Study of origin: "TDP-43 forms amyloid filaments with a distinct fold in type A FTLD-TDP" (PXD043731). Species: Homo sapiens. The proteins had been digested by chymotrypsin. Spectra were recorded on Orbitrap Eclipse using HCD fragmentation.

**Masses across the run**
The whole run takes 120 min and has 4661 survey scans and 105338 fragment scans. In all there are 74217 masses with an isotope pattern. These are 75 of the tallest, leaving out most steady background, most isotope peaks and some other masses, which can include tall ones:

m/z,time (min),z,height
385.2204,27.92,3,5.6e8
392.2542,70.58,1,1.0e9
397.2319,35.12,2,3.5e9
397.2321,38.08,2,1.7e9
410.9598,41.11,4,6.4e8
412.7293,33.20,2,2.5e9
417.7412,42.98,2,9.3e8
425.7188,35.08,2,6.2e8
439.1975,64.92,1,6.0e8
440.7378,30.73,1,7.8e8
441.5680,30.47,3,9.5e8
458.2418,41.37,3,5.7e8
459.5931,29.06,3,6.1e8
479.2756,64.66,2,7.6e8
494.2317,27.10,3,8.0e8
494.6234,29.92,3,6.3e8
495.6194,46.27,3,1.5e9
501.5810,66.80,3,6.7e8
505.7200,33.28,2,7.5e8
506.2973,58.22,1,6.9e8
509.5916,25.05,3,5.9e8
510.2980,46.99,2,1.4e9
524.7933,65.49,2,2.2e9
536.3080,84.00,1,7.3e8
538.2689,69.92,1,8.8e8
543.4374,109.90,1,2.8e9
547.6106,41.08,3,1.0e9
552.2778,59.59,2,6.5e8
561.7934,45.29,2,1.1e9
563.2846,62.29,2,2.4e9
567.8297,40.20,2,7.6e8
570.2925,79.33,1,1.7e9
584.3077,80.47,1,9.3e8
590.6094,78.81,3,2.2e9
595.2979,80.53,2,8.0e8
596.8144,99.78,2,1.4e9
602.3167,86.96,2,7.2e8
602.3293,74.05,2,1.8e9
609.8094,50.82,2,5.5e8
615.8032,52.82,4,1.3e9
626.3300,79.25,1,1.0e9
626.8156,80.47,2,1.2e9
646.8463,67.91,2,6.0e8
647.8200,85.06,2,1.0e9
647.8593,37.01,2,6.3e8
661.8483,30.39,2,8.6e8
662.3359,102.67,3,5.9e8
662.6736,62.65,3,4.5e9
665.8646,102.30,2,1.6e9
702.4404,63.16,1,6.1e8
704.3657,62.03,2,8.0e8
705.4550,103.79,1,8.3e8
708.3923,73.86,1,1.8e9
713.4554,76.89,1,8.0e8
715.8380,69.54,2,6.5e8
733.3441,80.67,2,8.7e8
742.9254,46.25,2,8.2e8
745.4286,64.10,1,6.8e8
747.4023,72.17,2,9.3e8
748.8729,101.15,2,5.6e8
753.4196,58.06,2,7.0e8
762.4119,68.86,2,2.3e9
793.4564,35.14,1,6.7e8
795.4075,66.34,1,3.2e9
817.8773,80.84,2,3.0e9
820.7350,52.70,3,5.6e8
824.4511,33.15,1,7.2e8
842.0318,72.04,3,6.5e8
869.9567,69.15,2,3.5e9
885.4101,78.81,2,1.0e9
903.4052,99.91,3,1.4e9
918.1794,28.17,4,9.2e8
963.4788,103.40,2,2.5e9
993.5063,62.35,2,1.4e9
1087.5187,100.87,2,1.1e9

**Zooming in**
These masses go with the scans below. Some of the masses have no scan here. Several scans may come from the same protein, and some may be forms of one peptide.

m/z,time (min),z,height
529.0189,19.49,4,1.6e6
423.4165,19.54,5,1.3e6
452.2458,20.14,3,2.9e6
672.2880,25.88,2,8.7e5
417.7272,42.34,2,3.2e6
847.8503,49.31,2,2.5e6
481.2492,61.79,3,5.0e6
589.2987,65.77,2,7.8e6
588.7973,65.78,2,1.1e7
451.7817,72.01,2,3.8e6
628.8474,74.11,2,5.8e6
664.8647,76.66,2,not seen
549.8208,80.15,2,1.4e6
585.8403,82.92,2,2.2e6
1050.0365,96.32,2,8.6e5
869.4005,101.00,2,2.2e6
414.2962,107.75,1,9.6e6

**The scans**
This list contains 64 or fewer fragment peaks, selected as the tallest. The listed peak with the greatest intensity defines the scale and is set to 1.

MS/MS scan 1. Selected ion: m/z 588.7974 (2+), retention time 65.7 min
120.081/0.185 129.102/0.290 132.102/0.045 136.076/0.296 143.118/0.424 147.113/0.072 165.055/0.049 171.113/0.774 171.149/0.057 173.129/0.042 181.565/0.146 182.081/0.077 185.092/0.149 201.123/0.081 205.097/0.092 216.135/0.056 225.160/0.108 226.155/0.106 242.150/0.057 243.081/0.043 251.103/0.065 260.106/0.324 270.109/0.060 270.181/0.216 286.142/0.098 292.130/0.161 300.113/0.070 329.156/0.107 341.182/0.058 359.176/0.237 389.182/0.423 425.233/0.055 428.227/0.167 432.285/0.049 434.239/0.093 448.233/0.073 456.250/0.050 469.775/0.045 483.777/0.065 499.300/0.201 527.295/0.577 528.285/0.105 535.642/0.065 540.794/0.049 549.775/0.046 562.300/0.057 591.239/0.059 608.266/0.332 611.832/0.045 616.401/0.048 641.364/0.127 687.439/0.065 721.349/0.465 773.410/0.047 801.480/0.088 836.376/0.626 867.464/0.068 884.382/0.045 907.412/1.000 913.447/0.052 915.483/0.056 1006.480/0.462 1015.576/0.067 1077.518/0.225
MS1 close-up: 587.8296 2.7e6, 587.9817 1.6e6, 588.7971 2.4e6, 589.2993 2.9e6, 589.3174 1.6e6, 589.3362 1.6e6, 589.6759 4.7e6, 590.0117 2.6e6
Proposed peptides:
* VAVADIC(cam)RC(cam)L	confident, 99%
Source protein: Ras-specific guanine nucleotide-releasing factor 2 (RASGRF2, O14827) (or a close relative)
Peak annotations: y(7) = 907.412, b(2) = 171.113, y(6) = 836.376, y(5) = 721.349, y(8) = 1006.480, a(2) = 143.118, y(4) = 608.266, y(9) = 1077.518, b(3) = 270.181, y(2) = 292.130, int. VAD = 286.142, y(3) = 448.233, y(4)-NH3 = 591.239, int. AVA = 242.150, b(5) = 456.250, y(1) = 132.102

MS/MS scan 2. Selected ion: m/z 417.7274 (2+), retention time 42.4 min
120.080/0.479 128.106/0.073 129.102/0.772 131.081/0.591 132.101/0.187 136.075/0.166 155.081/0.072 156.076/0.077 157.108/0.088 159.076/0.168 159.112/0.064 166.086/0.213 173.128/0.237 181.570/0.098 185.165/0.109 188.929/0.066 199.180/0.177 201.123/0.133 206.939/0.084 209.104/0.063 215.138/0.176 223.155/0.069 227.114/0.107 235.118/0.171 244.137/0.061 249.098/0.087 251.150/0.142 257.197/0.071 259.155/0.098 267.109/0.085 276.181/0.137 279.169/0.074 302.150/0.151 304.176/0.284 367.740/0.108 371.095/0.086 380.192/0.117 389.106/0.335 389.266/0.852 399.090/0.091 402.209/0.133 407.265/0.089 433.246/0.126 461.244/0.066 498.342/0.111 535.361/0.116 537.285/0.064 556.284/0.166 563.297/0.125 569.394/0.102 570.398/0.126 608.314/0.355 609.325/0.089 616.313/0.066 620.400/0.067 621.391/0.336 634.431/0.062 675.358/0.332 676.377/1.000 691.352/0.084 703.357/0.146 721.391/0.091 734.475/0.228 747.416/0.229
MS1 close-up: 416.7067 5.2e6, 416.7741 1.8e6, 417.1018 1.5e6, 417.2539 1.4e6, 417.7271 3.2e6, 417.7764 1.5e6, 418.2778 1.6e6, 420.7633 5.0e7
Proposed peptides:
* SASRPGFL	confident, 99%
Source protein: Rho family-interacting cell polarization regulator 1 (RIPOR1, Q6ZS17)
Peak annotations: y(6) = 676.377, a(2) = 131.081, immonium F = 120.080, a(7) = 675.358, y(7) = 747.416, y(1) = 132.101, b(2) = 159.076, b(6) = 556.284, int. PGF = 302.150, b(7) = 703.357, b(4) = 402.209, y(4) = 433.246, y(2) = 279.169

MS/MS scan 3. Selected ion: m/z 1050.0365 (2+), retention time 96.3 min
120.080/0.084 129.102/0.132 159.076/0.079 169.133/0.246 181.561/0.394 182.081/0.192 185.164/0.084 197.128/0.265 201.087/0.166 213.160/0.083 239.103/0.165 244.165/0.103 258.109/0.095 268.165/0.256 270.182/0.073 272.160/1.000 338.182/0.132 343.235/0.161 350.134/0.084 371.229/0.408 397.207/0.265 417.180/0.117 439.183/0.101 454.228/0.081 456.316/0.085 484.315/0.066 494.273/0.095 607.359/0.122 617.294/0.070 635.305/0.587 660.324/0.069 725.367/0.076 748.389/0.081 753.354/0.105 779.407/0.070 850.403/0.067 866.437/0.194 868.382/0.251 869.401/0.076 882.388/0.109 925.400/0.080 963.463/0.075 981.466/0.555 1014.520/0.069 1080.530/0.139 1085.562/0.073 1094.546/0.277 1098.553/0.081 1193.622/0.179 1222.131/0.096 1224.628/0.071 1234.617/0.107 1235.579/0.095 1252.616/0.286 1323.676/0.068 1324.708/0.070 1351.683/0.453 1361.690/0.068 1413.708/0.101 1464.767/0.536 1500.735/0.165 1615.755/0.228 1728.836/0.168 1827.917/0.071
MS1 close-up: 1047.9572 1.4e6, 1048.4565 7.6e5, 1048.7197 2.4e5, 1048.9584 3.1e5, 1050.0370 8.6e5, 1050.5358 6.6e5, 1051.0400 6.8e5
Proposed peptides:
* TGIVIDSGDGVTHVIPVAEGY	confident, 99%
Source protein: Actin-related protein 3C (ACTR3C, Q9C0K3) (or a close relative)
Peak annotations: b(3) = 272.160, y(6) = 635.305, b(15) = 1464.767, b(14) = 1351.683, b(4) = 371.229, b(13) = 1252.616, int. PV = 197.128, int. PVAE = 397.207, int. PVA = 268.165, int. PV-CO = 169.133, y(16) = 1615.755, y(1) = 182.081, y(17) = 1728.836, int. AE = 201.087, y(2) = 239.103, y(15) = 1500.735, a(4) = 343.235, int. VTH = 338.182, b(13)-H2O = 1234.617, a(3) = 244.165, y(14) = 1413.708, y(4) = 439.183, int. AEG = 258.109, a(5) = 456.316, int. IV-CO = 185.164, y(3)-H2O = 350.134, int. IV = 213.160, y(7) = 748.389, int. PVAEG = 454.228, b(2) = 159.076, int. GIV = 270.182, y(10) = 1085.562, a(13) = 1224.628, y(18) = 1827.917, y(6)-H2O = 617.294, b(11) = 1014.520, b(5) = 484.315

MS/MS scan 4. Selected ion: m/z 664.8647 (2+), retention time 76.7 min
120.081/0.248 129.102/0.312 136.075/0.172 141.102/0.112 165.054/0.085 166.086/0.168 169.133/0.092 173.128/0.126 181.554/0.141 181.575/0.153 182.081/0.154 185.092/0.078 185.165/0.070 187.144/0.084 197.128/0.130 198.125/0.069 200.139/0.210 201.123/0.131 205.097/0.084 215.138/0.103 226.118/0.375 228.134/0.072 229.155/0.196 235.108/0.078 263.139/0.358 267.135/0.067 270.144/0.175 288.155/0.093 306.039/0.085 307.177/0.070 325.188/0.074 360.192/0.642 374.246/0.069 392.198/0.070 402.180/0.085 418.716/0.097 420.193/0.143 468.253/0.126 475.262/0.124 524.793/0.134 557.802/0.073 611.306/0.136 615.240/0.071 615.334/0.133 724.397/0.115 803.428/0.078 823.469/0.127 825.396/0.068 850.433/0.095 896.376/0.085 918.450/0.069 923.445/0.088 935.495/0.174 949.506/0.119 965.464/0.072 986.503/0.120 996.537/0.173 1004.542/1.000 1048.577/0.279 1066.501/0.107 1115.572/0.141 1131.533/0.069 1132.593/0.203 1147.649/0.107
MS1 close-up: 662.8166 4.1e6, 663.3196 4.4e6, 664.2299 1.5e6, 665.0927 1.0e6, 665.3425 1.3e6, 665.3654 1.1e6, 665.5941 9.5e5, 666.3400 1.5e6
Proposed peptides:
* VPQPERLDLVY	confident, 99%
Source protein: Rho family-interacting cell polarization regulator 1 (RIPOR1, Q6ZS17)
Peak annotations: y(8) = 1004.542, y(2)-H2O = 263.139, b(9) = 1048.577, y(9) = 1132.593, b(8) = 935.495, immonium Y = 136.075, y(1) = 182.081, y(9)-NH3 = 1115.572, b(9)^2 = 524.793, y(10)^2 = 615.334, b(2) = 197.128, b(8)^2 = 468.253, int. PERLDL = 724.397, b(10) = 1147.649, a(2) = 169.133, b(3) = 325.188, y(9)-H2O^2 = 557.802, b(3)-H2O = 307.177

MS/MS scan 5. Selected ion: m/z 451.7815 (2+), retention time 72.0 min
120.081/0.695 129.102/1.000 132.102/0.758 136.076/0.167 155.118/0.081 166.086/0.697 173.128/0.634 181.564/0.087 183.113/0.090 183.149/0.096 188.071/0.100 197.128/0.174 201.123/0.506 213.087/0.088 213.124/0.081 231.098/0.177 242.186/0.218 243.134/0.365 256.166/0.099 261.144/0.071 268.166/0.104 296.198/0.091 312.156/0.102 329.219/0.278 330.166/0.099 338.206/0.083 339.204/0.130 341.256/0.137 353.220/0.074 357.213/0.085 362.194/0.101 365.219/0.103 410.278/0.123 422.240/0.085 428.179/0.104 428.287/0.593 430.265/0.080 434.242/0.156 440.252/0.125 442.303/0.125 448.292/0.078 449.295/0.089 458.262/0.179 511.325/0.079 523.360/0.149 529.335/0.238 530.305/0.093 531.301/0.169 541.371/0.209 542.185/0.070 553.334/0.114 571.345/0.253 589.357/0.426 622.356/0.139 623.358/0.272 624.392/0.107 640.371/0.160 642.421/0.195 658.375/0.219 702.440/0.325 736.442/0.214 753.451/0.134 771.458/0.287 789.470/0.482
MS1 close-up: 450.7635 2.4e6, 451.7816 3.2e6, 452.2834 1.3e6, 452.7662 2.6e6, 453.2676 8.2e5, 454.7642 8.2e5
Proposed peptides:
* LSIKVTEL	fairly confident, 95%
Source protein: Rho family-interacting cell polarization regulator 1 (RIPOR1, Q6ZS17) (or a close relative)
Peak annotations: y(1) = 132.102, a(2) = 173.128, int. SIKV = 428.287, b(2) = 201.123, y(7) = 789.470, y(5) = 589.357, y(2)-H2O = 243.134, y(6) = 702.440, b(7) = 771.458, int. SIK = 329.219, y(5)-H2O = 571.345, b(5) = 541.371, b(6) = 642.421, int. KVTE = 458.262, b(5)-H2O = 523.360, int. IKV = 341.256, b(7)-H2O = 753.451, b(4) = 442.303, int. VTE-H2O = 312.156, y(3) = 362.194, int. VTE = 330.166, b(3)-H2O = 296.198, b(2)-H2O = 183.113, y(2) = 261.144

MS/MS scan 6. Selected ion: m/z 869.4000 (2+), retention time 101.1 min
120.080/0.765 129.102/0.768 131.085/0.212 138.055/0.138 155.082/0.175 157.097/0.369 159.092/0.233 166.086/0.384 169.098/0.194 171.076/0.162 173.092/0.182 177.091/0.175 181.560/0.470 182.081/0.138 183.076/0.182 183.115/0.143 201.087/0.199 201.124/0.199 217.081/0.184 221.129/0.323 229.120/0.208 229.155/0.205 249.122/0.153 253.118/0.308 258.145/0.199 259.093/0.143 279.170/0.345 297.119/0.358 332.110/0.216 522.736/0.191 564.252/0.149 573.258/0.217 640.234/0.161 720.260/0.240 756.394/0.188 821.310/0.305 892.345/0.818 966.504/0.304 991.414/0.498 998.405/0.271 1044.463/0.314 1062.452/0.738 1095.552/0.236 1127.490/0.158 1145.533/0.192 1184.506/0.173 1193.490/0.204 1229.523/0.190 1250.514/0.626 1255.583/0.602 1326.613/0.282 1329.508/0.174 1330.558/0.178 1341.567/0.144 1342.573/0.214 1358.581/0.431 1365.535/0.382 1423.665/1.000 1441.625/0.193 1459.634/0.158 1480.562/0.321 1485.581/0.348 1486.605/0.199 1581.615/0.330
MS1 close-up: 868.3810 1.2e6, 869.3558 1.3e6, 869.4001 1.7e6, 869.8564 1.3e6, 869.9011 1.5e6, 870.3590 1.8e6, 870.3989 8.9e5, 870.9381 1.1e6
Proposed peptides:
* EANPAC(cam)EGRMLETFL	confident, 99%
Source protein: Ras-specific guanine nucleotide-releasing factor 2 (RASGRF2, O14827)
Peak annotations: y(12) = 1423.665, immonium F = 120.080, y(10) = 1255.583, b(12) = 1358.581, b(3)-H2O = 297.119, y(2) = 279.170, y(8) = 966.504, y(11) = 1326.613, y(9) = 1095.552, b(12)-NH3 M+1 = 1342.573, b(2) = 201.087, b(13)-H2O = 1441.625, b(11) = 1229.523, b(2)-H2O = 183.076, a(2) = 173.092, b(13) = 1459.634, b(12)-NH3 = 1341.567

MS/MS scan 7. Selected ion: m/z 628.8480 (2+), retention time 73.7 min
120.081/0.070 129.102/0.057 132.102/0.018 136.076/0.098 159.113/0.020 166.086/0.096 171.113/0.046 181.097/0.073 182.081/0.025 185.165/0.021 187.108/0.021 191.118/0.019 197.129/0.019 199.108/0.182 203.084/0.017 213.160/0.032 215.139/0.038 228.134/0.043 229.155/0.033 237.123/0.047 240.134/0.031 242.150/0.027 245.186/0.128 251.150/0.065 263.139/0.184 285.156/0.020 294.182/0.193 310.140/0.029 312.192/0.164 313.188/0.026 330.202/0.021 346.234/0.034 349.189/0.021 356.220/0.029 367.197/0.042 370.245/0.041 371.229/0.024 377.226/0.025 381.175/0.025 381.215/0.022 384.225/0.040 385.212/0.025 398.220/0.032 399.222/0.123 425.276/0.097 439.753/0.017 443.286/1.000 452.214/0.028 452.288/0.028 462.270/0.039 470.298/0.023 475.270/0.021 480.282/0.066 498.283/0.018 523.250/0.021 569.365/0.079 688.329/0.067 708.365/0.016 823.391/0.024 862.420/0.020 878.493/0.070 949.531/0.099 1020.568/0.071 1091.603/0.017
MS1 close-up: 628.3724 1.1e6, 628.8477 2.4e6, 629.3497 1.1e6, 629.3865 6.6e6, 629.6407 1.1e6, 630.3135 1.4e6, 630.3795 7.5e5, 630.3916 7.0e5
Proposed peptides:
* KIVVEPPDAAAF	fairly confident, 90%
Source protein: Ras-specific guanine nucleotide-releasing factor 2 (RASGRF2, O14827)
Peak annotations: b(9) = 949.531, y(1) = 166.086, b(5) = 569.365, b(10) = 1020.568, b(8) = 878.493, immonium F = 120.081, y(7) = 688.329, y(2) = 237.123, b(9)^2 = 475.270, b(8)^2 = 439.753, b(11) = 1091.603

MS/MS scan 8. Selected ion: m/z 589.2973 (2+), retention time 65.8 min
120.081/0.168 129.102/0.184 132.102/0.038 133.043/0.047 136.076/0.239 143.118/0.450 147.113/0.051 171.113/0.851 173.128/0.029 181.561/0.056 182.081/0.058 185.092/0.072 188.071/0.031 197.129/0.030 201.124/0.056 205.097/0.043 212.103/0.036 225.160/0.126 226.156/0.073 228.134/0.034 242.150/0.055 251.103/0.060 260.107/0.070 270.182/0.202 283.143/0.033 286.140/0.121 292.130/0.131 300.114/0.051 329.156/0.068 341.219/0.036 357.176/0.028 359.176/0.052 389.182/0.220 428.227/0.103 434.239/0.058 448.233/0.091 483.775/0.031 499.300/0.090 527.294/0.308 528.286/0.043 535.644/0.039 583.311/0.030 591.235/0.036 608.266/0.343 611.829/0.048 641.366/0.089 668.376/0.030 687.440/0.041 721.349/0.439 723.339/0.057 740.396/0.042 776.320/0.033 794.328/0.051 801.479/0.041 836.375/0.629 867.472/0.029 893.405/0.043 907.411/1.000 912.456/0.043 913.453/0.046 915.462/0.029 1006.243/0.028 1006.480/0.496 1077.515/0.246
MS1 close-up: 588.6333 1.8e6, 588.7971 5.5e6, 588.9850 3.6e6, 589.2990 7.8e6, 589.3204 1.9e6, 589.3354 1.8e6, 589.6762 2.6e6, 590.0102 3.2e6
Proposed peptides:
* VAVADIC(cam)RC(cam)L with an M+1 precursor	confident, 99%
Source protein: Ras-specific guanine nucleotide-releasing factor 2 (RASGRF2, O14827) (or a close relative)
Peak annotations: y(7) = 907.411, b(2) = 171.113, y(6) = 836.375, y(8) = 1006.480, a(2) = 143.118, y(5) = 721.349, y(4) = 608.266, y(9) = 1077.515, b(3) = 270.182, y(2) = 292.130, int. VAD = 286.140, y(3) = 448.233, int. AVA = 242.150, immonium C(cam) = 133.043, y(1) = 132.102, b(4) = 341.219, y(4)-NH3 = 591.235, int. AVAD = 357.176

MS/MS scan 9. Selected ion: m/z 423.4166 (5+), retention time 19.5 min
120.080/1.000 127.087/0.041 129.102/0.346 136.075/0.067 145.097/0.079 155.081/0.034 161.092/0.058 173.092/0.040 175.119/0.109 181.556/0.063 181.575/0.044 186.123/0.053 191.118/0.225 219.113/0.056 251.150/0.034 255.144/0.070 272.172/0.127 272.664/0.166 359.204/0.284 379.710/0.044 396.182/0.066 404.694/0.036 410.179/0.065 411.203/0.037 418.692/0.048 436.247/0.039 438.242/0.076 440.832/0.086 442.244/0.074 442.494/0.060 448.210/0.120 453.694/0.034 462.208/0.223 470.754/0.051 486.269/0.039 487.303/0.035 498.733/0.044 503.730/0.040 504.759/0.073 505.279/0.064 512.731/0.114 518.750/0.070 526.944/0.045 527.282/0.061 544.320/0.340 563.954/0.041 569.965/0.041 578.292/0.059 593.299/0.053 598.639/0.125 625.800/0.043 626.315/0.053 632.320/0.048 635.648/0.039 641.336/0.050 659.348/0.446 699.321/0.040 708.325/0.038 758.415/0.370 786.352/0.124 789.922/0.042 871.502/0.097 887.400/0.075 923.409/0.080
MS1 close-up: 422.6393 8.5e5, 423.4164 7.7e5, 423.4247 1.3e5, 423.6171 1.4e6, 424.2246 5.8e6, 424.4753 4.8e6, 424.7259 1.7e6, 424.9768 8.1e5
Proposed peptides:
* FATSQNNRGEHLVDGKSPR	confident, 99%
Source protein: Ras-specific guanine nucleotide-releasing factor 2 (RASGRF2, O14827)
Peak annotations: immonium F = 120.080, y(6) = 659.348, y(7) = 758.415, y(5) = 544.320, y(3) = 359.204, a(2) = 191.118, y(5)^2 = 272.664, y(2) = 272.172, y(16)^3 = 598.639, y(1) = 175.119, y(8) = 871.502, int. AT-CO = 145.097, y(2)-NH3 = 255.144, y(14)^3 M+1 = 527.282, b(2) = 219.113, int. GK = 186.123, y(6)-H2O = 641.336, y(17)^3 = 632.320, y(14)^3 = 526.944, y(7)^2 = 379.710, int. AT = 173.092, y(4) = 487.303, int. HL = 251.150, int. AT-H2O = 155.081

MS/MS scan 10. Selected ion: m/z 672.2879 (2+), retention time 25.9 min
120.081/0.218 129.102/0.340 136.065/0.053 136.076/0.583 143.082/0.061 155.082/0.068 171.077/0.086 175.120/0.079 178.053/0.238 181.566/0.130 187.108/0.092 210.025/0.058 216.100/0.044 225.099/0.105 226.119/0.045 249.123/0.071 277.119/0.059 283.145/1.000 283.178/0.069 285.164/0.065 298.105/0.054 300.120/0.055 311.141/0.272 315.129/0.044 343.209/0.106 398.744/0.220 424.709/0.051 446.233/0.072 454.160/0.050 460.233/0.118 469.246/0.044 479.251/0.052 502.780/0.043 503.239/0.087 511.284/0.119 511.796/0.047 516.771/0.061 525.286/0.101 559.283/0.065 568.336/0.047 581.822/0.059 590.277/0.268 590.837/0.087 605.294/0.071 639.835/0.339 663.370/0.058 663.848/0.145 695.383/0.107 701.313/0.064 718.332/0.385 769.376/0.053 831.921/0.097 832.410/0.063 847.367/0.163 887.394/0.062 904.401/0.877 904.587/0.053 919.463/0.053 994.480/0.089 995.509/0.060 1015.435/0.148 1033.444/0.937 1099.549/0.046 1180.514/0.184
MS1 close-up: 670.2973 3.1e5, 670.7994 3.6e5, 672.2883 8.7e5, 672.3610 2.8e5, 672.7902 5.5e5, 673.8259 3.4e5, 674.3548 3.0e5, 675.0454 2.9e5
Proposed peptides:
* YFEGEQSC(cam)RPA	confident, 99%
Source protein: Ras-specific guanine nucleotide-releasing factor 2 (RASGRF2, O14827)
Peak annotations: a(2) = 283.145, y(9) = 1033.444, y(8) = 904.401, immonium Y = 136.076, y(6) = 718.332, b(2) = 311.141, y(5) = 590.277, immonium F = 120.081, y(10) = 1180.514, y(7) = 847.367, y(9)-H2O = 1015.435, y(3) = 343.209, y(2) = 187.108, y(4) = 503.239, int. FE-CO = 249.123, y(6)-NH3 = 701.313, int. FE = 277.119, int. QS = 216.100, int. GEQ = 315.129

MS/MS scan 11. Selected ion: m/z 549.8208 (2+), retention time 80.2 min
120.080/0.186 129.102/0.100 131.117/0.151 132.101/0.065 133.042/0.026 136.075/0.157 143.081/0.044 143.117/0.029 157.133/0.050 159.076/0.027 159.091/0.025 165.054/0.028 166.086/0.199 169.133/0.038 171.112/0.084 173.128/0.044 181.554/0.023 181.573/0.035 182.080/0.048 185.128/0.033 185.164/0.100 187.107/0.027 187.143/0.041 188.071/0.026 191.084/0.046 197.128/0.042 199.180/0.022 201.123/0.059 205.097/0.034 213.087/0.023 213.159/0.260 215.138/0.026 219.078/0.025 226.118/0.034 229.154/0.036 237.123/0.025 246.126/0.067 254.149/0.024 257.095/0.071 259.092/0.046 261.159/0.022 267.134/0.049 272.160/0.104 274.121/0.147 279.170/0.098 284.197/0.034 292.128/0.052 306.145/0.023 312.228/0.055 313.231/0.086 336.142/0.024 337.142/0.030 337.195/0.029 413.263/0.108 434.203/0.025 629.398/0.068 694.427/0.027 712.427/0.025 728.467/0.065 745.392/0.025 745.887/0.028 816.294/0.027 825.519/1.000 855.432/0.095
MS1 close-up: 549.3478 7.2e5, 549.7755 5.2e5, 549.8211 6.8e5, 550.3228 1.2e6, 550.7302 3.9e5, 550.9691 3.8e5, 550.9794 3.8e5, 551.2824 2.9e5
Proposed peptides:
* LC(cam)PVERVLL	confident, 99%
Source protein: Rho family-interacting cell polarization regulator 1 (RIPOR1, Q6ZS17)
Peak annotations: y(7) = 825.519, b(2) = 274.121, y(7)^2 = 413.263, y(5) = 629.398, a(2) = 246.126, y(6) = 728.467, y(1) = 132.101, int. PVERVL = 694.427, immonium C(cam) = 133.042

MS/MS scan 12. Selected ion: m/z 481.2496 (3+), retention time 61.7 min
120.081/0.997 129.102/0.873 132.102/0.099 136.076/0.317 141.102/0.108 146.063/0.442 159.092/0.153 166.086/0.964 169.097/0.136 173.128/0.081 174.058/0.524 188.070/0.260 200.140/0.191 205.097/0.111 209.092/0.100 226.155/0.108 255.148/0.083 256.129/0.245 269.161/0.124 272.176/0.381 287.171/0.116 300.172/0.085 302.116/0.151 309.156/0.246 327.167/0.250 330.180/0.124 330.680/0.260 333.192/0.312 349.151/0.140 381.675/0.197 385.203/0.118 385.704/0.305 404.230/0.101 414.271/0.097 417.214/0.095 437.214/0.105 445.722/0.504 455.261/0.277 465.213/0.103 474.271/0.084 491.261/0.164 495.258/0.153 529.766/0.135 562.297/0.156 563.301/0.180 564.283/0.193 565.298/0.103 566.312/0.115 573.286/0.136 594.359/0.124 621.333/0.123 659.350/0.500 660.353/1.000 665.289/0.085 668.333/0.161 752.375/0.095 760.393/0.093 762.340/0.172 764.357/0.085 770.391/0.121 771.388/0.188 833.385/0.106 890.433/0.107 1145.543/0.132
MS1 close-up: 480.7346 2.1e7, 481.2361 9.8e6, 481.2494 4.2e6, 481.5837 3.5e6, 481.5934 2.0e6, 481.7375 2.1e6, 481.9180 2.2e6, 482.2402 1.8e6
Proposed peptides:
* KPPISHDDVSSIF	fairly confident, 90%
Source protein: Ras-specific guanine nucleotide-releasing factor 2 (RASGRF2, O14827)
Peak annotations: immonium F = 120.081, y(1) = 166.086, b(8)^2 = 445.722, b(9)^2 = 495.258, b(11)-H2O^2 = 573.286, b(10)-H2O^2 = 529.766, b(2) = 226.155, b(8) = 890.433, b(8)-NH3^2 = 437.214, int. PISHDD = 665.289

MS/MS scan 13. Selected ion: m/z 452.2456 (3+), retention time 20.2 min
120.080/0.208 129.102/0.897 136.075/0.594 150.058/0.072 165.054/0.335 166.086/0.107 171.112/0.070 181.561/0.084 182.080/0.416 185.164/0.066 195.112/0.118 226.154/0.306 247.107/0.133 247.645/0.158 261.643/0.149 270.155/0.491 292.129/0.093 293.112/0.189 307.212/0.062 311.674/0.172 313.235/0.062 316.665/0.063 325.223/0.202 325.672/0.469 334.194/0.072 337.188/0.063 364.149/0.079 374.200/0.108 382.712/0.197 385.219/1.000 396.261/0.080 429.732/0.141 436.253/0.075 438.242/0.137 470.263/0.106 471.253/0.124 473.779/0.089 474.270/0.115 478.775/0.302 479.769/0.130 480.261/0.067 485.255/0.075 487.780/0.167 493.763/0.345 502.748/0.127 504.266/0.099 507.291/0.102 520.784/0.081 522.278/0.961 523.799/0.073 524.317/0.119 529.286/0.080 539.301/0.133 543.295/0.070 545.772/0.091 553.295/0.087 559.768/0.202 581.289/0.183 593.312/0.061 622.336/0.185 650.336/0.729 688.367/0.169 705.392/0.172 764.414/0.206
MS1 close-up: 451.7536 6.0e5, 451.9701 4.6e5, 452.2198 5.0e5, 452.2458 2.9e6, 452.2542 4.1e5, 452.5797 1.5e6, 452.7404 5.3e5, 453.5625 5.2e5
Proposed peptides:
* RIDHQPKVAQY	confident, 99%
Source protein: Ras-specific guanine nucleotide-releasing factor 2 (RASGRF2, O14827)
Peak annotations: b(3) = 385.219, b(4) = 522.278, b(5) = 650.336, immonium Y = 136.075, b(5)^2 = 325.672, y(1) = 182.080, int. PK = 226.154, b(8)-H2O^2 = 478.775, int. PKV = 325.223, y(2)-NH3 = 293.112, y(6) = 705.392, y(6)-NH3 = 688.367, b(8)^2 = 487.780, b(4)^2 = 261.643, b(7)-NH3^2 = 429.732, b(7)^2 = 438.242, int. PKVAQ = 524.317, b(6)^2 = 374.200, b(4)-H2O = 504.266, y(2)-H2O = 292.129, int. PKVA = 396.261, y(3)-NH3 = 364.149, int. VA = 171.112, b(5)-H2O^2 = 316.665

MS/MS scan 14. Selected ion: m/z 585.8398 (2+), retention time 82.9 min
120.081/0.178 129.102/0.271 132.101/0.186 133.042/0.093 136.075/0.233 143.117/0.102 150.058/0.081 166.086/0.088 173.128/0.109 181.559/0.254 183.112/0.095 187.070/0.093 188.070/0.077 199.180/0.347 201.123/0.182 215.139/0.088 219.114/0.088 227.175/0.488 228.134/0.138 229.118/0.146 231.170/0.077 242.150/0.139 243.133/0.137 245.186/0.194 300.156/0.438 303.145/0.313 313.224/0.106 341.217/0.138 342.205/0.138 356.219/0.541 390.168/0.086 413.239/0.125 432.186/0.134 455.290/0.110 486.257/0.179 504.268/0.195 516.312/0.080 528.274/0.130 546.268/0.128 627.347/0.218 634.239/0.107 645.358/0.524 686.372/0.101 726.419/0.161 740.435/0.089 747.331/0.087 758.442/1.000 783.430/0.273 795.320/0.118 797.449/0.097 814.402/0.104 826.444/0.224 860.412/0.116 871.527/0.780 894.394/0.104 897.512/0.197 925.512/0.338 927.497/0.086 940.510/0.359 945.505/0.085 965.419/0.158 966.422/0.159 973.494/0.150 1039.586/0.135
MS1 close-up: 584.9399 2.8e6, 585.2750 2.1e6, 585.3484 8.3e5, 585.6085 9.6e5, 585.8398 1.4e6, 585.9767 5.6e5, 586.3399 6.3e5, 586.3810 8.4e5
Proposed peptides:
* ADILIEREVL	confident, 99%
Source protein: Ras-specific guanine nucleotide-releasing factor 2 (RASGRF2, O14827)
Peak annotations: y(6) = 758.442, y(7) = 871.527, int. LIE = 356.219, y(5) = 645.358, b(3) = 300.156, b(8) = 940.510, y(5)-H2O = 627.347, y(1) = 132.101, y(3)-H2O = 342.205, b(9) = 1039.586, int. IERE = 528.274, b(4) = 413.239, int. DILI = 455.290, b(2) = 187.070, y(6)-H2O = 740.435, y(4) = 516.312, y(2) = 231.170

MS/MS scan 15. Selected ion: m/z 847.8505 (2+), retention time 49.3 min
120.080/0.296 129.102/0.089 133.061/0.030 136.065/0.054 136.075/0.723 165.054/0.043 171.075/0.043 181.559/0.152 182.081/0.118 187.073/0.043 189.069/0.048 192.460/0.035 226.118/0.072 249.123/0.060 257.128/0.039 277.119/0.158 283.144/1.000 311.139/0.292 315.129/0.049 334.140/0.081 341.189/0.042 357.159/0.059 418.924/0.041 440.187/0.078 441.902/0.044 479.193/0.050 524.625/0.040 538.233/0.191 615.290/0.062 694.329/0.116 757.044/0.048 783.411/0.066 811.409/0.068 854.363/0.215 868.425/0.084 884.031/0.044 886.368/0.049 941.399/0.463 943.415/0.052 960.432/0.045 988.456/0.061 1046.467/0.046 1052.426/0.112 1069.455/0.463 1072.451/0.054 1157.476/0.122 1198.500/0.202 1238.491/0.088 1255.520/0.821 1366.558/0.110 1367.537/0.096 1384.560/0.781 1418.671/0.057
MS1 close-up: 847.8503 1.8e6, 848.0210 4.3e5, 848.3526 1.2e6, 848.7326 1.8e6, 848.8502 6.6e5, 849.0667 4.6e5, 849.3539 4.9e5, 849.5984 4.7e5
Relative to scan 10, this peptide measures about 351.13 Da heavier. The peaks in common include that scan's b(2). Moved by the same mass: scan 10's y(2) to 538.233 (y(5) here), y(3) to 694.329 (y(6) here), y(4) to 854.363 (y(7) here), y(5) to 941.399 (y(8) here), y(6) to 1069.455 (y(9) here).
Proposed peptides:
* YFEGEQSC(cam)RPAGMY	confident, 99%
Source protein: Ras-specific guanine nucleotide-releasing factor 2 (RASGRF2, O14827)
Peak annotations: a(2) = 283.144, y(11) = 1255.520, y(12) = 1384.560, immonium Y = 136.075, y(9) = 1069.455, y(8) = 941.399, immonium F = 120.080, b(2) = 311.139, y(7) = 854.363, y(10) = 1198.500, y(5) = 538.233, int. FE = 277.119, b(9) = 1157.476, y(1) = 182.081, y(6) = 694.329, y(9)-NH3 = 1052.426, y(12)-H2O = 1366.558, y(12)-NH3 = 1367.537, y(11)-NH3 = 1238.491, int. FEG = 334.140, b(3) = 440.187, int. PAG = 226.118, int. FE-CO = 249.123, int. PAGM = 357.159, b(4)-H2O = 479.193, int. GEQ = 315.129, int. GM = 189.069, int. EG = 187.073

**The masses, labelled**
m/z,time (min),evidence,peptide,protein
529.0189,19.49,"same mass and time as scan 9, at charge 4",FATSQNNRGEHLVDGKSPR,RASGRF2
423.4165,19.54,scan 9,FATSQNNRGEHLVDGKSPR,RASGRF2
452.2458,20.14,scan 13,RIDHQPKVAQY,RASGRF2
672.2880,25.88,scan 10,YFEGEQSC(cam)RPA,RASGRF2
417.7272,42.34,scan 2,SASRPGFL,RIPOR1
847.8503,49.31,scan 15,YFEGEQSC(cam)RPAGMY,RASGRF2
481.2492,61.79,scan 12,KPPISHDDVSSIF,RASGRF2
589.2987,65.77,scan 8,VAVADIC(cam)RC(cam)L with an M+1 precursor,RASGRF2 (or a close relative)
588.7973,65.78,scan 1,VAVADIC(cam)RC(cam)L,RASGRF2 (or a close relative)
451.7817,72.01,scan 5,LSIKVTEL,RIPOR1 (or a close relative)
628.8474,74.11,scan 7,KIVVEPPDAAAF,RASGRF2
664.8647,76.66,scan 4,VPQPERLDLVY,RIPOR1
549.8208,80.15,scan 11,LC(cam)PVERVLL,RIPOR1
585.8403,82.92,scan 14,ADILIEREVL,RASGRF2
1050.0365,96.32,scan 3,TGIVIDSGDGVTHVIPVAEGY,ACTR3C (or a close relative)
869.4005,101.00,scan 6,EANPAC(cam)EGRMLETFL,RASGRF2
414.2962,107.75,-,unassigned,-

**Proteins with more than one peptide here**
- Scans 1, 6, 7, 8, 9, 10, 12, 13, 14 and 15: 9 peptides of Ras-specific guanine nucleotide-releasing factor 2 (RASGRF2, O14827). These scans cover residues 53-66, 134-143, 281-293, 367-381, 553-564, 702-720, 1078-1087 and 1201-1211 of its 1237 residues. 1 of the peptides could also come from a close relative.
- Scans 2, 4, 5 and 11: 4 peptides of Rho family-interacting cell polarization regulator 1 (RIPOR1, Q6ZS17). These scans cover residues 72-82, 268-275, 965-972 and 986-994 of its 1223 residues. 1 of the peptides could also come from a close relative.